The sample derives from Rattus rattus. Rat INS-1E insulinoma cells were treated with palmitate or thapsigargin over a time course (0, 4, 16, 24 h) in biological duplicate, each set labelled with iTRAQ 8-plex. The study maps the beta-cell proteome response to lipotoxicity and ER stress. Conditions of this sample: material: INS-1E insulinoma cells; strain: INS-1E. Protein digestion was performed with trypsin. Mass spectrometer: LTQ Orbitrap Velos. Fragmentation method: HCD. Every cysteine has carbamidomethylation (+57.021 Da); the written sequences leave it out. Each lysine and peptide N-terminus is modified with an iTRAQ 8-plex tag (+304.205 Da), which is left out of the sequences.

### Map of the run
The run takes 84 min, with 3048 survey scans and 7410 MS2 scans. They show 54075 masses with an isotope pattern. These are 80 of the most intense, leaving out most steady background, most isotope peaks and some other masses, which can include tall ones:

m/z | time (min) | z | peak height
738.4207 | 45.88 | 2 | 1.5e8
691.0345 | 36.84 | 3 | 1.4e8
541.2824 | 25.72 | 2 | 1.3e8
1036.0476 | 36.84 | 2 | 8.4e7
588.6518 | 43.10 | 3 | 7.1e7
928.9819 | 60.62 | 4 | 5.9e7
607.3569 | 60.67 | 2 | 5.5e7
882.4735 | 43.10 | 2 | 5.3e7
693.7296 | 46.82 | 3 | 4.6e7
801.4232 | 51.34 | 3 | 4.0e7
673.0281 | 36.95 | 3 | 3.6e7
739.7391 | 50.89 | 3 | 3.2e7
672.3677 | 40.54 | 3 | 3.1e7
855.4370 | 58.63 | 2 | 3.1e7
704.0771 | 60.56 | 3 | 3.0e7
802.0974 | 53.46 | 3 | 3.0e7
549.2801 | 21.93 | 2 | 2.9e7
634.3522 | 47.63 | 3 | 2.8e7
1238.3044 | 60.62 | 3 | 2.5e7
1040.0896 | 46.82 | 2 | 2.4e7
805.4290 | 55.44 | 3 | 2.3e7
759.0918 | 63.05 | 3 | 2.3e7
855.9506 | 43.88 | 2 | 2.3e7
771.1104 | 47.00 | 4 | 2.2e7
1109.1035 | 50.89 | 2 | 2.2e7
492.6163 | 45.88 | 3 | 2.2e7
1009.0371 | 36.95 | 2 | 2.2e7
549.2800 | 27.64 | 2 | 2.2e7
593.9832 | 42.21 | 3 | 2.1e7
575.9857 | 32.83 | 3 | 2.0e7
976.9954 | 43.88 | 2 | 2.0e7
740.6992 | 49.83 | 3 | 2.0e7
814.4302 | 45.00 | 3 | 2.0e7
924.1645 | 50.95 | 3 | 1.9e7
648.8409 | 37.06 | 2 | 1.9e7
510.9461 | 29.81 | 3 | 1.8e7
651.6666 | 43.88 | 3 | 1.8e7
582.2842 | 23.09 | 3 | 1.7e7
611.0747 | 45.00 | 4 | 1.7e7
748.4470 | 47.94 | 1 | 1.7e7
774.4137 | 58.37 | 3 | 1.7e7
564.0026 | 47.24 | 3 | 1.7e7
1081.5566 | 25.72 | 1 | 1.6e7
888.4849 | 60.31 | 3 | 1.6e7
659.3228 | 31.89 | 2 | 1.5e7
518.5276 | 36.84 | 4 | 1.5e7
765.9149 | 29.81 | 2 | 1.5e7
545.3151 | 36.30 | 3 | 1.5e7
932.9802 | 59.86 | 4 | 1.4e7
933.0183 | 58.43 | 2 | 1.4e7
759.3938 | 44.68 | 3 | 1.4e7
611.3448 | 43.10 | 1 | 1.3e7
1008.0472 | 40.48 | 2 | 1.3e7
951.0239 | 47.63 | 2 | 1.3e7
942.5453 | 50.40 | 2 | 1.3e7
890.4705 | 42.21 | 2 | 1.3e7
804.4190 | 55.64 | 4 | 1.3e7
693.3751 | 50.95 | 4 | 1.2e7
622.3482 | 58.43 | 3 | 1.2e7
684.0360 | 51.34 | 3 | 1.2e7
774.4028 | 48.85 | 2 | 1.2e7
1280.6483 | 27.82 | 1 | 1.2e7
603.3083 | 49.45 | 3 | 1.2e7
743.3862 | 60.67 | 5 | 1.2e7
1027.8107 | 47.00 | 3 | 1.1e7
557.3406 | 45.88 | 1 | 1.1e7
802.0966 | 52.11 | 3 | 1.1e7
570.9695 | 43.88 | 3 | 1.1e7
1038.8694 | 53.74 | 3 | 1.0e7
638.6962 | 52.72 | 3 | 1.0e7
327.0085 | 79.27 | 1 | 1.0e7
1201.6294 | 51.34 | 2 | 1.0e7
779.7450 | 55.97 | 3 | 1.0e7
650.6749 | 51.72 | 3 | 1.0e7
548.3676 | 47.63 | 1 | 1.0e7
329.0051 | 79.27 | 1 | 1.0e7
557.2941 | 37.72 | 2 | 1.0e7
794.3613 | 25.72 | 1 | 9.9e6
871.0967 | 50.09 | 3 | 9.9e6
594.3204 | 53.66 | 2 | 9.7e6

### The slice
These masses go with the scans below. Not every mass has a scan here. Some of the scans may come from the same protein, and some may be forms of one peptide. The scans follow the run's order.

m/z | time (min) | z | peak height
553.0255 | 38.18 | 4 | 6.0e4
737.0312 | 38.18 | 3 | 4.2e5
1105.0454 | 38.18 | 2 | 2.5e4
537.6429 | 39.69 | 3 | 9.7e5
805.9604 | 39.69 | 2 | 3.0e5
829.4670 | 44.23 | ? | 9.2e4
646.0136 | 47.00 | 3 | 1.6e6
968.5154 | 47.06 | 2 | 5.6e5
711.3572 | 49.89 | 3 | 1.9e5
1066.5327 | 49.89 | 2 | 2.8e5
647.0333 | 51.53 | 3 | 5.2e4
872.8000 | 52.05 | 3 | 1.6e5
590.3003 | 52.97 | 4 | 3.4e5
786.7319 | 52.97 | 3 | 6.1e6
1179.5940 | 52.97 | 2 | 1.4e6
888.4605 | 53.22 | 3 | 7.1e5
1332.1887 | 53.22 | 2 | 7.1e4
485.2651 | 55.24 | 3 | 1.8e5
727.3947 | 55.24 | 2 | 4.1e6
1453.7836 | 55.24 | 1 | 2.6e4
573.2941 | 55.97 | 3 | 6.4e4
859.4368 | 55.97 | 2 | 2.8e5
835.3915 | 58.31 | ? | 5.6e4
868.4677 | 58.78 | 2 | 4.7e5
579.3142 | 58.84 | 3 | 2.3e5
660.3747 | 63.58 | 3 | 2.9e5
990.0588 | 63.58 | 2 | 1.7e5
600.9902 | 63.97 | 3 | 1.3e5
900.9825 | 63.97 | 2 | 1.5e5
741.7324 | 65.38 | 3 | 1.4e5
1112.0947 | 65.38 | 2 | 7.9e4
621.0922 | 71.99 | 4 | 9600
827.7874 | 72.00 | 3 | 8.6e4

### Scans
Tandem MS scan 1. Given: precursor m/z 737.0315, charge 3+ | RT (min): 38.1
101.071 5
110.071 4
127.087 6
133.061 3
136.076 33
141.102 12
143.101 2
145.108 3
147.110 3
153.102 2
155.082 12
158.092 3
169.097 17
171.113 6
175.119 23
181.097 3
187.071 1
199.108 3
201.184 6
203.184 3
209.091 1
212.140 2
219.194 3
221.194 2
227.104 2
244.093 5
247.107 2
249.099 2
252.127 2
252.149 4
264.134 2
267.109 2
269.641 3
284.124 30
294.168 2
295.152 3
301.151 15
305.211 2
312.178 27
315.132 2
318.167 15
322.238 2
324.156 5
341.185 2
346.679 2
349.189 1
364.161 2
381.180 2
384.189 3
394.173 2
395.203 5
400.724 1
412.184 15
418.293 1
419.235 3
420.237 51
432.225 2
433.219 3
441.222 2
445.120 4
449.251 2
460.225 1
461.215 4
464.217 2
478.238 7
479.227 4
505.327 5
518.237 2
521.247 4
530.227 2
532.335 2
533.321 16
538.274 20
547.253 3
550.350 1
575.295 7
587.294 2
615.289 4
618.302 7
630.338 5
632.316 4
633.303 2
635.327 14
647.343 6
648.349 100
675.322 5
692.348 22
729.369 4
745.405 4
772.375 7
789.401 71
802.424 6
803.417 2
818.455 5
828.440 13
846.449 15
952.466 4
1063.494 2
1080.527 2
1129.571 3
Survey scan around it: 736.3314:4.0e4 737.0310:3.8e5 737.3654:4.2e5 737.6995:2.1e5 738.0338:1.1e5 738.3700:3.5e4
Assignments:
175.119: y1 +R
312.178: y2 +H
441.222: y3 +E
538.274: y4 +P
269.641: y4²⁺
635.327: y5 +P
318.167: y5²⁺
692.348: y6 +G
346.679: y6²⁺
789.401: y7 +P
395.203: y7²⁺
952.466: y8 +Y
1080.527: y9 +Q
420.237: b1 +D
533.321: b2 +L
648.349: b3 +D
745.405: b4 +P
846.449: b5 +T
1129.571: b8 +PAD
158.092: y1-NH3
294.168: y2-H2O
295.152: y2-NH3
521.247: y4-NH3
618.302: y5-NH3
675.322: y6-NH3
772.375: y7-NH3
1063.494: y9-NH3
630.338: b3-H2O
828.440: b5-H2O
505.327: a2
818.455: a5
127.087: internal PG-CO
141.102: internal PA-CO
155.082: internal PG
169.097: internal PA
171.113: internal PT-CO
181.097: internal PT-H2O
187.071: internal AD
199.108: internal PT
209.091: internal PE-H2O
227.104: internal PE
244.093: internal DQ
249.099: internal EH-H2O
267.109: internal EH
284.124: internal PAD
315.132: internal ADQ
324.156: internal PPE
349.189: internal PGPP
364.161: internal PEH
381.180: internal GPPE
412.184: internal PADQ
461.215: internal PPEH
478.238: internal PGPPE
615.289: internal PGPPEH
101.071: immonium Q
110.071: immonium H
136.076: immonium Y
305.211: tag ion
Hits:
- DLDPTPADQYPGPPEHR (confidence 0.99)
Protein: Protein Shroom2 (Shroom2, Q7TP36, Rattus norvegicus)

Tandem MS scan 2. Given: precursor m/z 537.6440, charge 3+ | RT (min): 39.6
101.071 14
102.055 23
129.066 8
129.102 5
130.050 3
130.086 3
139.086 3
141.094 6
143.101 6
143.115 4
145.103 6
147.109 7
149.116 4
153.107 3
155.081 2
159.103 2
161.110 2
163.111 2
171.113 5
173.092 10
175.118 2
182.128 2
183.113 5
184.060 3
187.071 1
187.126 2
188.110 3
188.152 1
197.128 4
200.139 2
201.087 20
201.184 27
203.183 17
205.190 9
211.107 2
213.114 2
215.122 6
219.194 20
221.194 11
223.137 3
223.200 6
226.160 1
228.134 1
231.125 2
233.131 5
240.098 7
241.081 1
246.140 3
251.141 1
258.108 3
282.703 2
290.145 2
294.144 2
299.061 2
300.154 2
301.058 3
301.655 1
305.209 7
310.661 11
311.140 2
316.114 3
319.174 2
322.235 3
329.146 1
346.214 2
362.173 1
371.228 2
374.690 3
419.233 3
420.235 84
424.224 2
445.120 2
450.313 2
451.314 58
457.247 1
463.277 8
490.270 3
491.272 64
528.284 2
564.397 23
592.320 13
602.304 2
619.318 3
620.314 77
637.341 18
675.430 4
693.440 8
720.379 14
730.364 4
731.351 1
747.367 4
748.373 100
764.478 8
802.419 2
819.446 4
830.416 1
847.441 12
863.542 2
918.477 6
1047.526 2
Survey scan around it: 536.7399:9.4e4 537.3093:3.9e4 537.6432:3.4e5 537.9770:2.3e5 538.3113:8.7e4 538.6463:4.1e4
Assignments:
451.314: y1 +K
226.160: y1²⁺
564.397: y2 +L
282.703: y2²⁺
693.440: y3 +E
764.478: y4 +A
863.542: y5 +V
420.235: b1 +D
491.272: b2 +A
620.314: b3 +E
748.373: b4 +Q
847.441: b5 +V
918.477: b6 +A
1047.526: b7 +E
675.430: y3-H2O
602.304: b3-H2O
730.364: b4-H2O
731.351: b4-NH3
830.416: b5-NH3
463.277: a2
592.320: a3
720.379: a4
819.446: a5
143.115: internal VA-CO
171.113: internal VA
173.092: internal AE-CO
200.139: internal QV-CO
201.087: internal AE
228.134: internal QV
240.098: internal EQ-H2O
258.108: internal EQ
300.154: internal VAE
329.146: internal AEQ
101.071: immonium Q
102.055: immonium E
305.209: tag ion
Hits:
- DAEQVAELK (confidence 0.99)
Protein: General vesicular transport factor p115 (Uso1, P41542, Rattus norvegicus)

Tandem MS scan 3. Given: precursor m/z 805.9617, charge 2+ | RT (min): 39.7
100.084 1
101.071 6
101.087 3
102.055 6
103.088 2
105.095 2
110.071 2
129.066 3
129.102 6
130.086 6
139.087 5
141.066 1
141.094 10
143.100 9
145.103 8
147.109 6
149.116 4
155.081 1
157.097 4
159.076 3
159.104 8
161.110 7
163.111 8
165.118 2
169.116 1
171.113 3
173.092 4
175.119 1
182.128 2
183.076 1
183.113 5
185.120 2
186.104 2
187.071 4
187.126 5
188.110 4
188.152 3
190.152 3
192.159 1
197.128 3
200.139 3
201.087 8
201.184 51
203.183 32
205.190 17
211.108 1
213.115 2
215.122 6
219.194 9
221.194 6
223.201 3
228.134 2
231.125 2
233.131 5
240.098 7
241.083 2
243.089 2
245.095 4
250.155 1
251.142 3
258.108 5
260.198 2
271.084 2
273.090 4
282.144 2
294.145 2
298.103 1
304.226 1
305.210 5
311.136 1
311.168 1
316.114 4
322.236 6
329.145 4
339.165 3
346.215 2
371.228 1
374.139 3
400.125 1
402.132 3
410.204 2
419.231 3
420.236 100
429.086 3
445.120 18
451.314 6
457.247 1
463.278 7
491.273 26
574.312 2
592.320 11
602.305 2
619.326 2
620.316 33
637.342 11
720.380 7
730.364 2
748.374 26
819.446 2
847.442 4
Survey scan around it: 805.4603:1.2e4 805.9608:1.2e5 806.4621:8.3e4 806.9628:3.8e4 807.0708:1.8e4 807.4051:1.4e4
The same neutral mass as scan 2, in a different charge state and at about the same time. The peaks in common include scan 2's b1, b2, b3, b4, b5 and y1.
Assignments:
451.314: y1 +K
420.236: b1 +D
491.273: b2 +A
620.316: b3 +E
748.374: b4 +Q
847.442: b5 +V
602.305: b3-H2O
730.364: b4-H2O
463.278: a2
592.320: a3
720.380: a4
819.446: a5
311.136: internal AEQ-H2O
329.145: internal AEQ
101.071: immonium Q
102.055: immonium E
305.210: tag ion
Hits:
- DAEQVAELK (confidence 0.99)
Protein: General vesicular transport factor p115 (Uso1, P41542, Rattus norvegicus)

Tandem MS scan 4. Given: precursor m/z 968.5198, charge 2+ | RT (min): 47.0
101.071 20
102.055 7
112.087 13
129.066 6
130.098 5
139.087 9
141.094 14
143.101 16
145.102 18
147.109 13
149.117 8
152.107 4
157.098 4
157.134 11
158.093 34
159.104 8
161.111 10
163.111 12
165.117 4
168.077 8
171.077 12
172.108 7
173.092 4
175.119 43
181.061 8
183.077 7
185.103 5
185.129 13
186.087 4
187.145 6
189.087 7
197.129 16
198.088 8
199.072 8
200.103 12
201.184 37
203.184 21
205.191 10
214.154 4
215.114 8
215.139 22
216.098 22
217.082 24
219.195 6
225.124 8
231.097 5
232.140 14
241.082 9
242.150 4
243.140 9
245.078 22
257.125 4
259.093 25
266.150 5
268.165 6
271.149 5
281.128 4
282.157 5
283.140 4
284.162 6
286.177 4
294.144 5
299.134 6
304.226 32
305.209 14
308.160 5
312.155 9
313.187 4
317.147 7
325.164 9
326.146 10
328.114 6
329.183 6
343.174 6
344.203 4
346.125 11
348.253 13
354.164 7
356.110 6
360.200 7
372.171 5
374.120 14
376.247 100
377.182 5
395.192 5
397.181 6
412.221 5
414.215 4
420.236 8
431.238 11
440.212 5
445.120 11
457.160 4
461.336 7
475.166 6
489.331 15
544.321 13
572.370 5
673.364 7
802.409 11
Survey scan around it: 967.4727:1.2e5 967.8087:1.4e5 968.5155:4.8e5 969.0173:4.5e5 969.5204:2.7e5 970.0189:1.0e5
Assignments:
175.119: y1 +R
232.140: y2 +G
360.200: y3 +Q
431.238: y4 +A
544.321: y5 +L
673.364: y6 +E
802.409: y7 +E
376.247: b1 +A
489.331: b2 +L
158.093: y1-NH3
215.114: y2-NH3
343.174: y3-NH3
414.215: y4-NH3
572.370: b3-H2O
348.253: a1
461.336: a2
257.125: internal AQG
299.134: internal TSQ-H2O
313.187: internal LAQ
317.147: internal TSQ
328.114: internal TDE-H2O
329.183: internal SQL
346.125: internal TDE
354.164: internal EEL-H2O
356.110: internal DEE-H2O
372.171: internal EEL
374.120: internal DEE
475.166: internal TDEE
101.071: immonium Q
102.055: immonium E
112.087: immonium R-NH3
305.209: tag ion
Hits:
- ALTSQLTDEELAQGR (confidence 0.99)
Protein: Malic enzyme (Me2, A0A0G2K502, Rattus norvegicus)

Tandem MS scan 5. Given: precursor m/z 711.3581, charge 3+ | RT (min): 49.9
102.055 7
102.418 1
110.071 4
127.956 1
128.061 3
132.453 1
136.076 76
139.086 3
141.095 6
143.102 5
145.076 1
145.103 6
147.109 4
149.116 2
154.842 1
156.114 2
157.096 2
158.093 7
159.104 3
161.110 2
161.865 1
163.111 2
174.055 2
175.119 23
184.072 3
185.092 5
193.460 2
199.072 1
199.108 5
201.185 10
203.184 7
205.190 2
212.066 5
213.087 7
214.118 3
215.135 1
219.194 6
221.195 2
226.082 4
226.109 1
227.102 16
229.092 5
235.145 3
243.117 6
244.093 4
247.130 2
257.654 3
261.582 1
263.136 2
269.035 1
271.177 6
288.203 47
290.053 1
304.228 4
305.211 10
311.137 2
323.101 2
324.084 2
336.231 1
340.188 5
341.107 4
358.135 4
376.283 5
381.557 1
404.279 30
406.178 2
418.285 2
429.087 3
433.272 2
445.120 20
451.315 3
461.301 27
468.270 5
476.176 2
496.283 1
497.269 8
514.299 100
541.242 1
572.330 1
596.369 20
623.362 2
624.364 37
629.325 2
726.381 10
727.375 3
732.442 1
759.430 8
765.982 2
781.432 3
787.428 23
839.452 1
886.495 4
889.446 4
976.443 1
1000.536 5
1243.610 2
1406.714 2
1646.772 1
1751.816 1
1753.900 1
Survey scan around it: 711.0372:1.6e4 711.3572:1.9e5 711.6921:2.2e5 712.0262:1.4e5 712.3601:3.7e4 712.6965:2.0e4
Assignments:
175.119: y1 +R
288.203: y2 +L
514.299: y4 +PE
257.654: y4²⁺
629.325: y5 +D
726.381: y6 +P
889.446: y7 +Y
404.279: b1 +V
461.301: b2 +G
624.364: b3 +Y
787.428: b4 +Y
886.495: b5 +V
1000.536: b6 +N
1243.610: b8 +NE
1406.714: b9 +Y
158.093: y1-NH3
271.177: y2-NH3
496.283: y4-H2O
497.269: y4-NH3
376.283: a1
596.369: a3
759.430: a4
185.092: internal PD-CO
199.108: internal PE-CO
213.087: internal PD
214.118: internal VN
226.082: internal NE-H2O
227.102: internal PE
229.092: internal NN
235.145: internal YV-CO
244.093: internal NE
263.136: internal YV
340.188: internal PEL
358.135: internal NNE
102.055: immonium E
136.076: immonium Y
305.211: tag ion
727.375: y6 isotope
Hits:
- VGYYVNNEYPDPELR (confidence 0.99)
Protein: ASF1 anti-silencing function 1 homolog B (S. cerevisiae) (Asf1b, A6IYC4, Rattus norvegicus)

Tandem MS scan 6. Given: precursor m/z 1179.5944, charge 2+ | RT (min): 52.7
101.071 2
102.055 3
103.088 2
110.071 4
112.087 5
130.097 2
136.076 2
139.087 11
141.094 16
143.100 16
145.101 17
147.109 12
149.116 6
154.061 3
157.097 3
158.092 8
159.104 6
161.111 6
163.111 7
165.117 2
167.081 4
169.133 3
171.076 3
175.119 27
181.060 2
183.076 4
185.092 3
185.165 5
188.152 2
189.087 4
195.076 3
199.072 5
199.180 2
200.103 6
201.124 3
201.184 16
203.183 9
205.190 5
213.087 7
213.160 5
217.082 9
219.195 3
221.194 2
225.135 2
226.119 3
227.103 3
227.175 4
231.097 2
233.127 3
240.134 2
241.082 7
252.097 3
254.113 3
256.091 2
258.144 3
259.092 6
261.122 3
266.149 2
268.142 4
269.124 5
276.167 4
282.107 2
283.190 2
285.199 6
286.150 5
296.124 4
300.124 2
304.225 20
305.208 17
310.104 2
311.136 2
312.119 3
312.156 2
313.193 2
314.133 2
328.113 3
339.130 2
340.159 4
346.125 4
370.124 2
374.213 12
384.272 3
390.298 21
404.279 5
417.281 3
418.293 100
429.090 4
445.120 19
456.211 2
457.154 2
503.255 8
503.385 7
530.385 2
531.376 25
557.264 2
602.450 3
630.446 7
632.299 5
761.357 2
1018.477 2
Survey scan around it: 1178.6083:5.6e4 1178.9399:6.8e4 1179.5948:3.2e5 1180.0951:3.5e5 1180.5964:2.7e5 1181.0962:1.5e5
Assignments:
175.119: y1 +R
374.213: y3 +AQ
503.255: y4 +E
632.299: y5 +E
1018.477: y9
418.293: b1 +L
531.376: b2 +I
630.446: b3 +V
158.092: y1-NH3
286.150: y2-NH3
390.298: a1
503.385: a2
602.450: a3
240.134: internal SGL-H2O
258.144: internal SGL
328.113: internal SEE-H2O
346.125: internal SEE
101.071: immonium Q
102.055: immonium E
112.087: immonium R-NH3
305.208: tag ion
Hits:
- LIVISM[Oxidation]M[Oxidation]ESGLSEEEAQR (confidence 0.99)
Protein: Malic enzyme (Me2, A0A0G2K502, Rattus norvegicus)

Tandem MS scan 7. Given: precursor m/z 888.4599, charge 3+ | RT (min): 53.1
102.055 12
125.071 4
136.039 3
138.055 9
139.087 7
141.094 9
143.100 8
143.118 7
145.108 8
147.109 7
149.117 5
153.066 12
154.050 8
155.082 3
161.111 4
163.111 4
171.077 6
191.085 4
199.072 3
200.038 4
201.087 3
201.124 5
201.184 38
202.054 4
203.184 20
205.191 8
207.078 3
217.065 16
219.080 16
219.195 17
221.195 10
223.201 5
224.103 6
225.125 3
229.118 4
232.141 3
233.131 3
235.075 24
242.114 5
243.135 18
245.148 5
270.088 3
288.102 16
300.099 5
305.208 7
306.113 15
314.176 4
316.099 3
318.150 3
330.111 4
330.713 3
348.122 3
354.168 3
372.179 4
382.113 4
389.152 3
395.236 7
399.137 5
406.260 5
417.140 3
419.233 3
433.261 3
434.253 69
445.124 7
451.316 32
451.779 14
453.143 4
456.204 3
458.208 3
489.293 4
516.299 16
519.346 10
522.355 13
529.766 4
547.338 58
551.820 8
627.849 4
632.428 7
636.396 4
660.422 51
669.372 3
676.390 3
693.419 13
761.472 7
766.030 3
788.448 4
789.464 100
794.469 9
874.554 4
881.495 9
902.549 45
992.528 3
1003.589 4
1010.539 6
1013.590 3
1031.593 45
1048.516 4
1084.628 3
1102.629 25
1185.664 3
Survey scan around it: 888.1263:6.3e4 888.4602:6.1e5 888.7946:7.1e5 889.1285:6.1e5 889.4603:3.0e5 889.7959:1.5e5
Assignments:
451.316: y1 +K
522.355: y2 +A
636.396: y3 +N
693.419: y4 +G
794.469: y5 +T
881.495: y6 +S
1010.539: y7 +E
434.253: b1 +E
547.338: b2 +L
660.422: b3 +L
789.464: b4 +E
902.549: b5 +L
1031.593: b6 +E
1102.629: b7 +A
676.390: y4-NH3
992.528: y7-H2O
1013.590: b6-H2O
1185.664: b8-CH4SO
406.260: a1
519.346: a2
632.428: a3
761.472: a4
874.554: a5
1003.589: a6
191.085: internal AM[Oxidation]-CO
201.087: internal EA
201.124: internal VE-CO
207.078: internal M[Oxidation]S-CO
217.065: internal M[Oxidation]S-H2O
219.080: internal AM[Oxidation]
225.125: internal LE-H2O
229.118: internal VE
235.075: internal M[Oxidation]S
243.135: internal LE
288.102: internal AM[Oxidation]S-H2O
306.113: internal AM[Oxidation]S
318.150: internal M[Oxidation]AV
330.111: internal EAM[Oxidation]-H2O
348.122: internal EAM[Oxidation]
354.168: internal ELE-H2O
372.179: internal ELE
382.113: internal M[Oxidation]SM[Oxidation]
453.143: internal AM[Oxidation]SM[Oxidation]
102.055: immonium E
305.208: tag ion
Hits:
- ELLELEAM[Oxidation]SM[Oxidation]AVESTGNAK (confidence 0.99)
Protein: Major vault protein (Mvp, Q62667, Rattus norvegicus)

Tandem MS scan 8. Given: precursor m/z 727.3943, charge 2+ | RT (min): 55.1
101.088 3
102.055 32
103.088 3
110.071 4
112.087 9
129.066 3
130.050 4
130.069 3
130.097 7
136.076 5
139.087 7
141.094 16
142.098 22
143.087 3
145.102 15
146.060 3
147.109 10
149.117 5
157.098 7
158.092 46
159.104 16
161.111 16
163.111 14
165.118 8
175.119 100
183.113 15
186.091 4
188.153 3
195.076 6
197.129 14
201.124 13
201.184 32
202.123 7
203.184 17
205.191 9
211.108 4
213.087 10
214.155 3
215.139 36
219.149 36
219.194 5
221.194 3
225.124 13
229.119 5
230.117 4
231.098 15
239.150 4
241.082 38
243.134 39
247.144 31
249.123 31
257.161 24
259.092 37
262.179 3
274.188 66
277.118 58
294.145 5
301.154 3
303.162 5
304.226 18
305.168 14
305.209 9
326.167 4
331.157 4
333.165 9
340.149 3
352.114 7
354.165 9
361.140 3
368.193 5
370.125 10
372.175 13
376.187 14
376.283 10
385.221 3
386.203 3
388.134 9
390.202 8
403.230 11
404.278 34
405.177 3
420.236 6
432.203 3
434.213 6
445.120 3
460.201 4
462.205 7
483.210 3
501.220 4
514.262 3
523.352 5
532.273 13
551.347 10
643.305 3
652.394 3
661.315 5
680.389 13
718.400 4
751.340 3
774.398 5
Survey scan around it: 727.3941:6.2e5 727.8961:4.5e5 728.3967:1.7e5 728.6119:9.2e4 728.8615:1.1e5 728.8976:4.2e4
Assignments:
175.119: y1 +R
274.188: y2 +V
403.230: y3 +E
532.273: y4 +E
661.315: y5 +E
331.157: y5²⁺
774.398: y6 +L
404.278: b1 +V
551.347: b2 +F
680.389: b3 +E
158.092: y1-NH3
257.161: y2-NH3
385.221: y3-H2O
386.203: y3-NH3
514.262: y4-H2O
643.305: y5-H2O
376.283: a1
523.352: a2
652.394: a3
718.400: p-H2O²⁺
354.165: internal ELE-H2O
370.125: internal EEE-H2O
372.175: internal ELE
388.134: internal EEE
390.202: internal FEL
501.220: internal ELEE
102.055: immonium E
112.087: immonium R-NH3
305.209: tag ion
Hits:
- VFELEEEVR (confidence 0.99)
Protein: WD repeat-containing protein 18 (Wdr18, Q499N3, Rattus norvegicus)

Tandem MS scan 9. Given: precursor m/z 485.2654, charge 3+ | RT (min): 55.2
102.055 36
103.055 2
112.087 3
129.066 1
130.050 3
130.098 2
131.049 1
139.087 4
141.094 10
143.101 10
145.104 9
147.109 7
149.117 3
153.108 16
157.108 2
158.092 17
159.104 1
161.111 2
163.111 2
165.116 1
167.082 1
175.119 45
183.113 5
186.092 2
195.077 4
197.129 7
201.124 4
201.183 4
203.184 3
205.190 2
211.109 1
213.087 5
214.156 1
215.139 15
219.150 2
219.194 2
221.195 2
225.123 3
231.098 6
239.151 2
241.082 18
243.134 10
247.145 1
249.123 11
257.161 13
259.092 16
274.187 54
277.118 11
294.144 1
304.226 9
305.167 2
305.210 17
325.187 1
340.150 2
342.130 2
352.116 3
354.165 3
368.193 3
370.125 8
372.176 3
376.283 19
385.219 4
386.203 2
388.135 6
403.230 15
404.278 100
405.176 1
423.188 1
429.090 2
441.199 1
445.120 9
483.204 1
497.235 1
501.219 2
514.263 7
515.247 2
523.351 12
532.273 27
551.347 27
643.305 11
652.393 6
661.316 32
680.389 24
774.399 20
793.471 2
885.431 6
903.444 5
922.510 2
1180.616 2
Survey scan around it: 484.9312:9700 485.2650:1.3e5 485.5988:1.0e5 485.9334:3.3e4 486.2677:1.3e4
Same neutral mass as scan 8, at another charge and at about the same time. Shared peaks include that scan's b2, b3, y1, y2, y3, y4, y5 and y6.
Assignments:
175.119: y1 +R
274.187: y2 +V
403.230: y3 +E
532.273: y4 +E
661.316: y5 +E
774.399: y6 +L
903.444: y7 +E
404.278: b1 +V
551.347: b2 +F
680.389: b3 +E
793.471: b4 +L
922.510: b5 +E
1180.616: b7 +EE
157.108: y1-H2O
158.092: y1-NH3
257.161: y2-NH3
385.219: y3-H2O
386.203: y3-NH3
514.263: y4-H2O
515.247: y4-NH3
643.305: y5-H2O
885.431: y7-H2O
376.283: a1
523.351: a2
652.393: a3
215.139: internal EL-CO
225.123: internal EL-H2O
231.098: internal EE-CO
241.082: internal EE-H2O
243.134: internal EL
249.123: internal FE-CO
259.092: internal EE
277.118: internal FE
354.165: internal ELE-H2O
370.125: internal EEE-H2O
372.176: internal ELE
388.135: internal EEE
501.219: internal ELEE
102.055: immonium E
112.087: immonium R-NH3
305.210: tag ion
Hits:
- VFELEEEVR (confidence 0.99)
Protein: WD repeat-containing protein 18 (Wdr18, Q499N3, Rattus norvegicus)

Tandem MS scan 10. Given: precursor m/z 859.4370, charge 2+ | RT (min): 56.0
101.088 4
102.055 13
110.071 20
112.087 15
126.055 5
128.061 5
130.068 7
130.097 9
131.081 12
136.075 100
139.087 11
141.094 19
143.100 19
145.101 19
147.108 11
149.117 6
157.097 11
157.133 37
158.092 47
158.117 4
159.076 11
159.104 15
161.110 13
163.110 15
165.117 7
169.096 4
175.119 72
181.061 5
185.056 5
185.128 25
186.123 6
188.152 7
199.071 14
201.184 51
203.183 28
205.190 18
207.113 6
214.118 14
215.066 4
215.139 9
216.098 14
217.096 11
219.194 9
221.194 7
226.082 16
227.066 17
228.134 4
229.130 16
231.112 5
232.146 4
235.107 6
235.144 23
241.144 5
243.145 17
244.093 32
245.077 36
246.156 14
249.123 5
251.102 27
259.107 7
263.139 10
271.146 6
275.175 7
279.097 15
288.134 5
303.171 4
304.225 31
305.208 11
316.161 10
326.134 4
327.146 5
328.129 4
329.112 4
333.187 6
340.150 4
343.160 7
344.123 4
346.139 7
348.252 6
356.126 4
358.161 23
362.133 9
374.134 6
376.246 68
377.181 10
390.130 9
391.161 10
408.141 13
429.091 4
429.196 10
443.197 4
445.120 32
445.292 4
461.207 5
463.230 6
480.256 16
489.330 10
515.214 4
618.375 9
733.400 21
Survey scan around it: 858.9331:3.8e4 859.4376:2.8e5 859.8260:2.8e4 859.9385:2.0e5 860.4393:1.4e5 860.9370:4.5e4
Assignments:
175.119: y1 +R
246.156: y2 +A
333.187: y3 +S
480.256: y4 +F
376.246: b1 +A
489.330: b2 +I
618.375: b3 +E
733.400: b4 +D
158.092: y1-NH3
229.130: y2-NH3
316.161: y3-NH3
463.230: y4-NH3
348.252: a1
340.150: internal IED-H2O
343.160: internal VNE
358.161: internal IED
377.181: internal YVN
390.130: internal EDY-H2O
391.161: internal NEF
408.141: internal EDY
102.055: immonium E
112.087: immonium R-NH3
136.075: immonium Y
305.208: tag ion
Hits:
- AIEDYVNEFSAR (confidence 0.99)
Protein: Complement component C9 (C9, Q62930, Rattus norvegicus)

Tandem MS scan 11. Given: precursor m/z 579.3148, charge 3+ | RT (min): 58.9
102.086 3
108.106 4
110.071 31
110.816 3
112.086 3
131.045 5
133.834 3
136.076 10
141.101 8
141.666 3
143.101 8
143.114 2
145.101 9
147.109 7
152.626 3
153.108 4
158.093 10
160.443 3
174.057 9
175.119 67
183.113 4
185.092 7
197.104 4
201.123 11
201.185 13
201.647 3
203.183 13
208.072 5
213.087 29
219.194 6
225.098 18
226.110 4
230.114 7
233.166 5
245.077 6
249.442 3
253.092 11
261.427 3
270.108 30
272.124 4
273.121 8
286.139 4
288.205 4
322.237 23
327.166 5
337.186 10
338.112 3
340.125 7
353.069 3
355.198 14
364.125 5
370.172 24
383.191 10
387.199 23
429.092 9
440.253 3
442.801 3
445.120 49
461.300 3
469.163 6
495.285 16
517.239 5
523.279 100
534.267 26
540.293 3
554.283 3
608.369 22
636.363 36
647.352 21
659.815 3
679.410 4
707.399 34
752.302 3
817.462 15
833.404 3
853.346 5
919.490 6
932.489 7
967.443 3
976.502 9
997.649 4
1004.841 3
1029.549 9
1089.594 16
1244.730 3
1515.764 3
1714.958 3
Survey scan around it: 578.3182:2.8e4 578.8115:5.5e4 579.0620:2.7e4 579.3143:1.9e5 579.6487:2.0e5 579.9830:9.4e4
Assignments:
175.119: y1 +R
387.199: y3 +PD
534.267: y4 +F
647.352: y5 +I
817.462: y7 +GL
932.489: y8 +D
1029.549: y9 +P
523.279: b1 +W[Dioxidation]
636.363: b2 +L
707.399: b3 +A
919.490: b5 +PD
976.502: b6 +G
1089.594: b7 +L
158.093: y1-NH3
273.121: y2-NH3
370.172: y3-NH3
185.092: y3-H2O²⁺
517.239: y4-NH3
495.285: a1
608.369: a2
679.410: a3
213.087: internal PD
270.108: internal PDG
286.139: internal DGL
383.191: internal PDGL
112.086: immonium R-NH3
Hits:
- W[Dioxidation]LAPDGLIFPDR (confidence 0.90)
Protein: Protein arginine N-methyltransferase 1 (Prmt1, Q63009, Rattus norvegicus)

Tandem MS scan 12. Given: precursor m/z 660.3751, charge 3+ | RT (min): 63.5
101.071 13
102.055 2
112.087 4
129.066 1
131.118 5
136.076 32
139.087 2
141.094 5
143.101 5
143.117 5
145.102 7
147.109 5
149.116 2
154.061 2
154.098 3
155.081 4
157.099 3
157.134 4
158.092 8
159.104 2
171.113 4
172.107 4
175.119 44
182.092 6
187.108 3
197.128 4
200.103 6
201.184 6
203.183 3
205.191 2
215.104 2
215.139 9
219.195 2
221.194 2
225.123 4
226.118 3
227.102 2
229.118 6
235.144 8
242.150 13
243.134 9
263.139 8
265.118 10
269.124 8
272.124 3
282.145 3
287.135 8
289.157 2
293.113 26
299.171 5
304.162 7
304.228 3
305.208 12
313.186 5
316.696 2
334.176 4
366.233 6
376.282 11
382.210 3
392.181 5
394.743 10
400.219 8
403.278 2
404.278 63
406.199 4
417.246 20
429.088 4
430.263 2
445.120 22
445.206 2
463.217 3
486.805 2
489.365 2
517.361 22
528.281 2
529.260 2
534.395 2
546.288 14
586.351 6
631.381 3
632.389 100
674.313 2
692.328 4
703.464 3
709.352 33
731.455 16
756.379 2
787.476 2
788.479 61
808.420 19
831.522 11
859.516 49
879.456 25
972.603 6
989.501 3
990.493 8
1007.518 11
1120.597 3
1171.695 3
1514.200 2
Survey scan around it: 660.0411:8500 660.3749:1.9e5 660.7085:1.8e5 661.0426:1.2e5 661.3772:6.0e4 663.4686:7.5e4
Assignments:
175.119: y1 +R
304.162: y2 +E
417.246: y3 +L
546.288: y4 +E
709.352: y5 +Y
808.420: y6 +V
879.456: y7 +A
1007.518: y8 +Q
1120.597: y9 +L
404.278: b1 +V
517.361: b2 +L
632.389: b3 +D
731.455: b4 +V
788.479: b5 +G
859.516: b6 +A
972.603: b7 +L
1171.695: b9 +QA
158.092: y1-NH3
287.135: y2-NH3
400.219: y3-NH3
528.281: y4-H2O
529.260: y4-NH3
692.328: y5-NH3
989.501: y8-H2O
990.493: y8-NH3
376.282: a1
489.365: a2
703.464: a4
831.522: a6
129.066: internal GA
143.117: internal AV-CO
157.099: internal VG
171.113: internal AV
172.107: internal QA-CO
187.108: internal DV-CO
200.103: internal QA
215.104: internal DV
215.139: internal EL-CO
225.123: internal EL-H2O
229.118: internal LD
235.144: internal VY-CO
242.150: internal LQ
243.134: internal EL
263.139: internal VY
265.118: internal YE-CO
272.124: internal DVG
293.113: internal YE
299.171: internal QAV
313.186: internal ALQ
334.176: internal AVY
392.181: internal VYE
406.199: internal YEL
463.217: internal AVYE
101.071: immonium Q
102.055: immonium E
112.087: immonium R-NH3
136.076: immonium Y
305.208: tag ion
Hits:
- VLDVGALQAVYELER (confidence 0.99)
Protein: DNA-directed RNA polymerase I subunit RPA1 (Polr1a, O54889, Rattus norvegicus)

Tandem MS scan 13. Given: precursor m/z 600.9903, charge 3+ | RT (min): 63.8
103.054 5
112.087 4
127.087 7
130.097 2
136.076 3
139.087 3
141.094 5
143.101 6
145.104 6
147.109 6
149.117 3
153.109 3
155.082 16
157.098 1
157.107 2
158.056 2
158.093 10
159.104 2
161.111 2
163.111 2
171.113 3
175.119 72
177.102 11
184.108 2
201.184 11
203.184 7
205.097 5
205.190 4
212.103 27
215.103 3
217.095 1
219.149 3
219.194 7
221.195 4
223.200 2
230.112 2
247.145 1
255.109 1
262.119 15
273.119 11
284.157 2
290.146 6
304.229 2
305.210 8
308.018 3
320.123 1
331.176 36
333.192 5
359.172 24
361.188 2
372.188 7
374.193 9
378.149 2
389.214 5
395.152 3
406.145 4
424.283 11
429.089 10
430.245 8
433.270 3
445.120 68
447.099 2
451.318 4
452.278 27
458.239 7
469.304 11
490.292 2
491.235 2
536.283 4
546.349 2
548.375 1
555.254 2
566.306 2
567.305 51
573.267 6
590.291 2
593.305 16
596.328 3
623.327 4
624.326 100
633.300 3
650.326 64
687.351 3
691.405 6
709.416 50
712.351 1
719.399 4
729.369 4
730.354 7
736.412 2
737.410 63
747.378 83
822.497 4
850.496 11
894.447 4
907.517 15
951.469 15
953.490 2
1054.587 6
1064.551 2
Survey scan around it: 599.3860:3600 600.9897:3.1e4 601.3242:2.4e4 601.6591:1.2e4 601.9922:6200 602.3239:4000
Assignments:
175.119: y1 +R
290.146: y2 +D
389.214: y3 +V
536.283: y4 +F
593.305: y5 +G
650.326: y6 +G
747.378: y7 +P
374.193: y7²⁺
894.447: y8 +F
951.469: y9 +G
1064.551: y10 +L
452.278: b1 +F
567.305: b2 +D
624.326: b3 +G
737.410: b4 +L
850.496: b5 +L
907.517: b6 +G
1054.587: b7 +F
157.107: y1-H2O
158.093: y1-NH3
273.119: y2-NH3
372.188: y3-NH3
633.300: y6-NH3
729.369: y7-H2O
730.354: y7-NH3
719.399: b4-H2O
424.283: a1
596.328: a3
709.416: a4
822.497: a5
127.087: internal PG-CO
155.082: internal PG
171.113: internal GL
177.102: internal GF-CO
205.097: internal GF
212.103: internal PGG
215.103: internal VD
219.149: internal FV-CO
247.145: internal FV
262.119: internal GGF
359.172: internal GFPG
361.188: internal GGFV
458.239: internal PGGFV
573.267: internal PGGFVD
112.087: immonium R-NH3
305.210: tag ion
Hits:
- FDGLLGFPGGFVDR (confidence 0.99)
Protein: Tudor-interacting repair regulator protein (Nudt16l1, A0A8I6A320, Rattus norvegicus)

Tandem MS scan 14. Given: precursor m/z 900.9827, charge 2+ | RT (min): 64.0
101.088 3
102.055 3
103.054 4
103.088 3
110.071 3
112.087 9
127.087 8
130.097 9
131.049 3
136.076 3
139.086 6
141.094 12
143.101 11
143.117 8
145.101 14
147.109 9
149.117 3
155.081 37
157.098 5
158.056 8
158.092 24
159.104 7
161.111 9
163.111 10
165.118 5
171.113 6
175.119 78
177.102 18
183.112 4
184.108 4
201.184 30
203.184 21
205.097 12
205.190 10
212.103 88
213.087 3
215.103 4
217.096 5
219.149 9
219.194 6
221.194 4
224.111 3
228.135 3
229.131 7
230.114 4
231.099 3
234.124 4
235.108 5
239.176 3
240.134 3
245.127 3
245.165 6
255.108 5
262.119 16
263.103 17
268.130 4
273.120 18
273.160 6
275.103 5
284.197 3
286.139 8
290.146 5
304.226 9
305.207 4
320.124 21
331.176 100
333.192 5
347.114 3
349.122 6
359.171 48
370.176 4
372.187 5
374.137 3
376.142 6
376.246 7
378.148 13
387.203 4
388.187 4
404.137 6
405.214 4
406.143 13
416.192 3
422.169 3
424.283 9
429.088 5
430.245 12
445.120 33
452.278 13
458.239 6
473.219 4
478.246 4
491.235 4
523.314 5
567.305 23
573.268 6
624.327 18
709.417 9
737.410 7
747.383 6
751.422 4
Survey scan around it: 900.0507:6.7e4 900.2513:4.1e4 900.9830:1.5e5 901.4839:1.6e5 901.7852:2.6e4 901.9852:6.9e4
Same neutral mass as scan 13, in a different charge state and at about the same time. Shared peaks include scan 13's b1, b2, b3, b4, y1, y2 and y7.
Assignments:
175.119: y1 +R
290.146: y2 +D
747.383: y7
452.278: b1 +F
567.305: b2 +D
624.327: b3 +G
737.410: b4 +L
158.092: y1-NH3
273.120: y2-NH3
372.187: y3-NH3
424.283: a1
709.417: a4
112.087: immonium R-NH3
305.207: tag ion
Hits:
- FDGLLGFPGGFVDR (confidence 0.99)
Protein: Tudor-interacting repair regulator protein (Nudt16l1, A0A8I6A320, Rattus norvegicus)

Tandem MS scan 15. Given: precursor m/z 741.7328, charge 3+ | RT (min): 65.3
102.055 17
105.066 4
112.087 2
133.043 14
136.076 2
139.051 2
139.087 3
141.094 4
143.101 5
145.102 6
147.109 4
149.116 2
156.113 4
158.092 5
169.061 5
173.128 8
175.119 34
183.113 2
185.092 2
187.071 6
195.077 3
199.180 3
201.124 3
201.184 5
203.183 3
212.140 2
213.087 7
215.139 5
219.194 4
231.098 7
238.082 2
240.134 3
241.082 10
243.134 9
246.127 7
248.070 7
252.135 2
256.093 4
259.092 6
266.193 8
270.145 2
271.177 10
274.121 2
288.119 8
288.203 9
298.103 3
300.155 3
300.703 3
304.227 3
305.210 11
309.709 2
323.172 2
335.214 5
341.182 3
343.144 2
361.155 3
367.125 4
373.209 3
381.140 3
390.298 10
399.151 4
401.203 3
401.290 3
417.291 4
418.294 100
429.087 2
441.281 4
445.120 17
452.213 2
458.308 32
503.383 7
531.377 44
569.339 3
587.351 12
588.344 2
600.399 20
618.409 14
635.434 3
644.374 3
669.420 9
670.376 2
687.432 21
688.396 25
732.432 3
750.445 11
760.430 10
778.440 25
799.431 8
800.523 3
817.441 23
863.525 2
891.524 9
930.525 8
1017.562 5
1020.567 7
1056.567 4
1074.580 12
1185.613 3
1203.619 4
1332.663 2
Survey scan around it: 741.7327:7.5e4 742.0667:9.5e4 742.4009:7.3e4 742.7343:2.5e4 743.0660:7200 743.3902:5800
Assignments:
175.119: y1 +R
288.203: y2 +L
401.290: y3 +L
458.308: y4 +G
587.351: y5 +E
688.396: y6 +T
817.441: y7 +E
930.525: y8 +L
1017.562: y9 +S
1074.580: y10 +G
1203.619: y11 +E
1332.663: y12 +E
418.294: b1 +L
531.377: b2 +I
618.409: b3 +S
778.440: b4 +C
891.524: b5 +I
1020.567: b6 +E
158.092: y1-NH3
271.177: y2-NH3
441.281: y4-NH3
569.339: y5-H2O
799.431: y7-H2O
1056.567: y10-H2O
1185.613: y11-H2O
600.399: b3-H2O
760.430: b4-H2O
390.298: a1
503.383: a2
750.445: a4
863.525: a5
169.061: internal EG-H2O
173.128: internal IS-CO
183.113: internal IS-H2O
187.071: internal EG
201.124: internal IS
213.087: internal ET-H2O
215.139: internal IE-CO
231.098: internal ET
241.082: internal EE-H2O
243.134: internal IE
246.127: internal CI-CO
248.070: internal SC
259.092: internal EE
274.121: internal CI
288.119: internal TEG
300.155: internal EGL
343.144: internal ISC-H2O
361.155: internal ISC
401.203: internal TEGL
102.055: immonium E
112.087: immonium R-NH3
133.043: immonium C(cam)
305.210: tag ion
Hits:
- LISCIEEGSLETEGLLR (confidence 0.99)
Protein: Rho GTPase-activating protein 18 (Arhgap18, A6JPF6, Rattus norvegicus)

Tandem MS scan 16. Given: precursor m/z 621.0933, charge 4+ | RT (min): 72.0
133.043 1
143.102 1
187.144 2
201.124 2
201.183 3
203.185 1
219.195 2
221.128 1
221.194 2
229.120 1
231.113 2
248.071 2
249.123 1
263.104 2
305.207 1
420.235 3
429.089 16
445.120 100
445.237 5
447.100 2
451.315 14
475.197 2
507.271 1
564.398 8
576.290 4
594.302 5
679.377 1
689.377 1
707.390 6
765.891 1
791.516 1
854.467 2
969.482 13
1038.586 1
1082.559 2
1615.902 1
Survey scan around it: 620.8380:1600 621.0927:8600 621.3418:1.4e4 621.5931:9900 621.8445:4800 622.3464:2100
Assignments:
451.315: y1 +K
564.398: y2 +L
791.516: y4 +NL
1038.586: y6 +SC
420.235: b1 +D
507.271: b2 +S
594.302: b3 +S
707.390: b4 +L
854.467: b5 +F
969.482: b6 +D
1082.559: b7 +I
576.290: b3-H2O
689.377: b4-H2O
475.197: internal LSCN
133.043: immonium C(cam)
305.207: tag ion
Hits:
- DSSLFDIFTLSCNLLK (confidence 0.99)
Protein: Exportin 7 (Xpo7, F1LQM9, Rattus norvegicus)

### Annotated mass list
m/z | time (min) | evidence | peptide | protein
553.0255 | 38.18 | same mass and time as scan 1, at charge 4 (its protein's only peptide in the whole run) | DLDPTPADQYPGPPEHR | Shroom2 (rests on one peptide)
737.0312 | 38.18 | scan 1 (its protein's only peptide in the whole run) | DLDPTPADQYPGPPEHR | Shroom2 (rests on one peptide)
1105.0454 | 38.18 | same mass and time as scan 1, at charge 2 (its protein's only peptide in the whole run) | DLDPTPADQYPGPPEHR | Shroom2 (rests on one peptide)
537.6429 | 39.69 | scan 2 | DAEQVAELK | Uso1
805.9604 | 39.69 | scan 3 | DAEQVAELK | Uso1
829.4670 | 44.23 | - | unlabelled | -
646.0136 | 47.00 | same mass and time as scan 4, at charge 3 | ALTSQLTDEELAQGR | Me2
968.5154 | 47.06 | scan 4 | ALTSQLTDEELAQGR | Me2
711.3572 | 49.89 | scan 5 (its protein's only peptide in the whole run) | VGYYVNNEYPDPELR | Asf1b (rests on one peptide)
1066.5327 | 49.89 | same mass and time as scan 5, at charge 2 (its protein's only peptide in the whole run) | VGYYVNNEYPDPELR | Asf1b (rests on one peptide)
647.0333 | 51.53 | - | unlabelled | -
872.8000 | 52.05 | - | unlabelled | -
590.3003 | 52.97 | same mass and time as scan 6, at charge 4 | LIVISM[Oxidation]M[Oxidation]ESGLSEEEAQR | Me2
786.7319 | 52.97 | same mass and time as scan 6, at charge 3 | LIVISM[Oxidation]M[Oxidation]ESGLSEEEAQR | Me2
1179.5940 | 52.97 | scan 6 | LIVISM[Oxidation]M[Oxidation]ESGLSEEEAQR | Me2
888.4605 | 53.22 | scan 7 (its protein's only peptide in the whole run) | ELLELEAM[Oxidation]SM[Oxidation]AVESTGNAK | Mvp (rests on one peptide)
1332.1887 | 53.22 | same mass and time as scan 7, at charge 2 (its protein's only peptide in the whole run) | ELLELEAM[Oxidation]SM[Oxidation]AVESTGNAK | Mvp (rests on one peptide)
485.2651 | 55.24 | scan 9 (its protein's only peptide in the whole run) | VFELEEEVR | Wdr18 (rests on one peptide)
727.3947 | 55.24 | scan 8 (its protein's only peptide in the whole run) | VFELEEEVR | Wdr18 (rests on one peptide)
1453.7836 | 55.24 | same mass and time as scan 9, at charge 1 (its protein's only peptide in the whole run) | VFELEEEVR | Wdr18 (rests on one peptide)
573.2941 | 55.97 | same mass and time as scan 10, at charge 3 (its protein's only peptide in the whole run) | AIEDYVNEFSAR | C9 (rests on one peptide)
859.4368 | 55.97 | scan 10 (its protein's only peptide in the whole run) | AIEDYVNEFSAR | C9 (rests on one peptide)
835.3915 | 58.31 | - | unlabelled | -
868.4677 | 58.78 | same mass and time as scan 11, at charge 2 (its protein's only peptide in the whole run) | W[Dioxidation]LAPDGLIFPDR | Prmt1 (rests on one peptide)
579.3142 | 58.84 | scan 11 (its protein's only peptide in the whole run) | W[Dioxidation]LAPDGLIFPDR | Prmt1 (rests on one peptide)
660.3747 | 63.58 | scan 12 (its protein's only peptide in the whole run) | VLDVGALQAVYELER | Polr1a (rests on one peptide)
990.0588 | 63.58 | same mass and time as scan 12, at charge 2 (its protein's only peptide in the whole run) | VLDVGALQAVYELER | Polr1a (rests on one peptide)
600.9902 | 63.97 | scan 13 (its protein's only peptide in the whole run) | FDGLLGFPGGFVDR | Nudt16l1 (rests on one peptide)
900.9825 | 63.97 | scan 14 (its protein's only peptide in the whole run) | FDGLLGFPGGFVDR | Nudt16l1 (rests on one peptide)
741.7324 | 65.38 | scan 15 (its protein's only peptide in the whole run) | LISCIEEGSLETEGLLR | Arhgap18 (rests on one peptide)
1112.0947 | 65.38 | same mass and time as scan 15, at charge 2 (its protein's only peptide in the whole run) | LISCIEEGSLETEGLLR | Arhgap18 (rests on one peptide)
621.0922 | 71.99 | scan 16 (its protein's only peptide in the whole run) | DSSLFDIFTLSCNLLK | Xpo7 (rests on one peptide)
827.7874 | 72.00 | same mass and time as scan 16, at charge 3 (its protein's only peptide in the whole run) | DSSLFDIFTLSCNLLK | Xpo7 (rests on one peptide)

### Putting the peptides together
- Scans 4 and 6: 2 peptides of Malic enzyme (Me2, A0A0G2K502, Rattus norvegicus). These scans cover residues 336-353 and 511-525 of its 598 residues.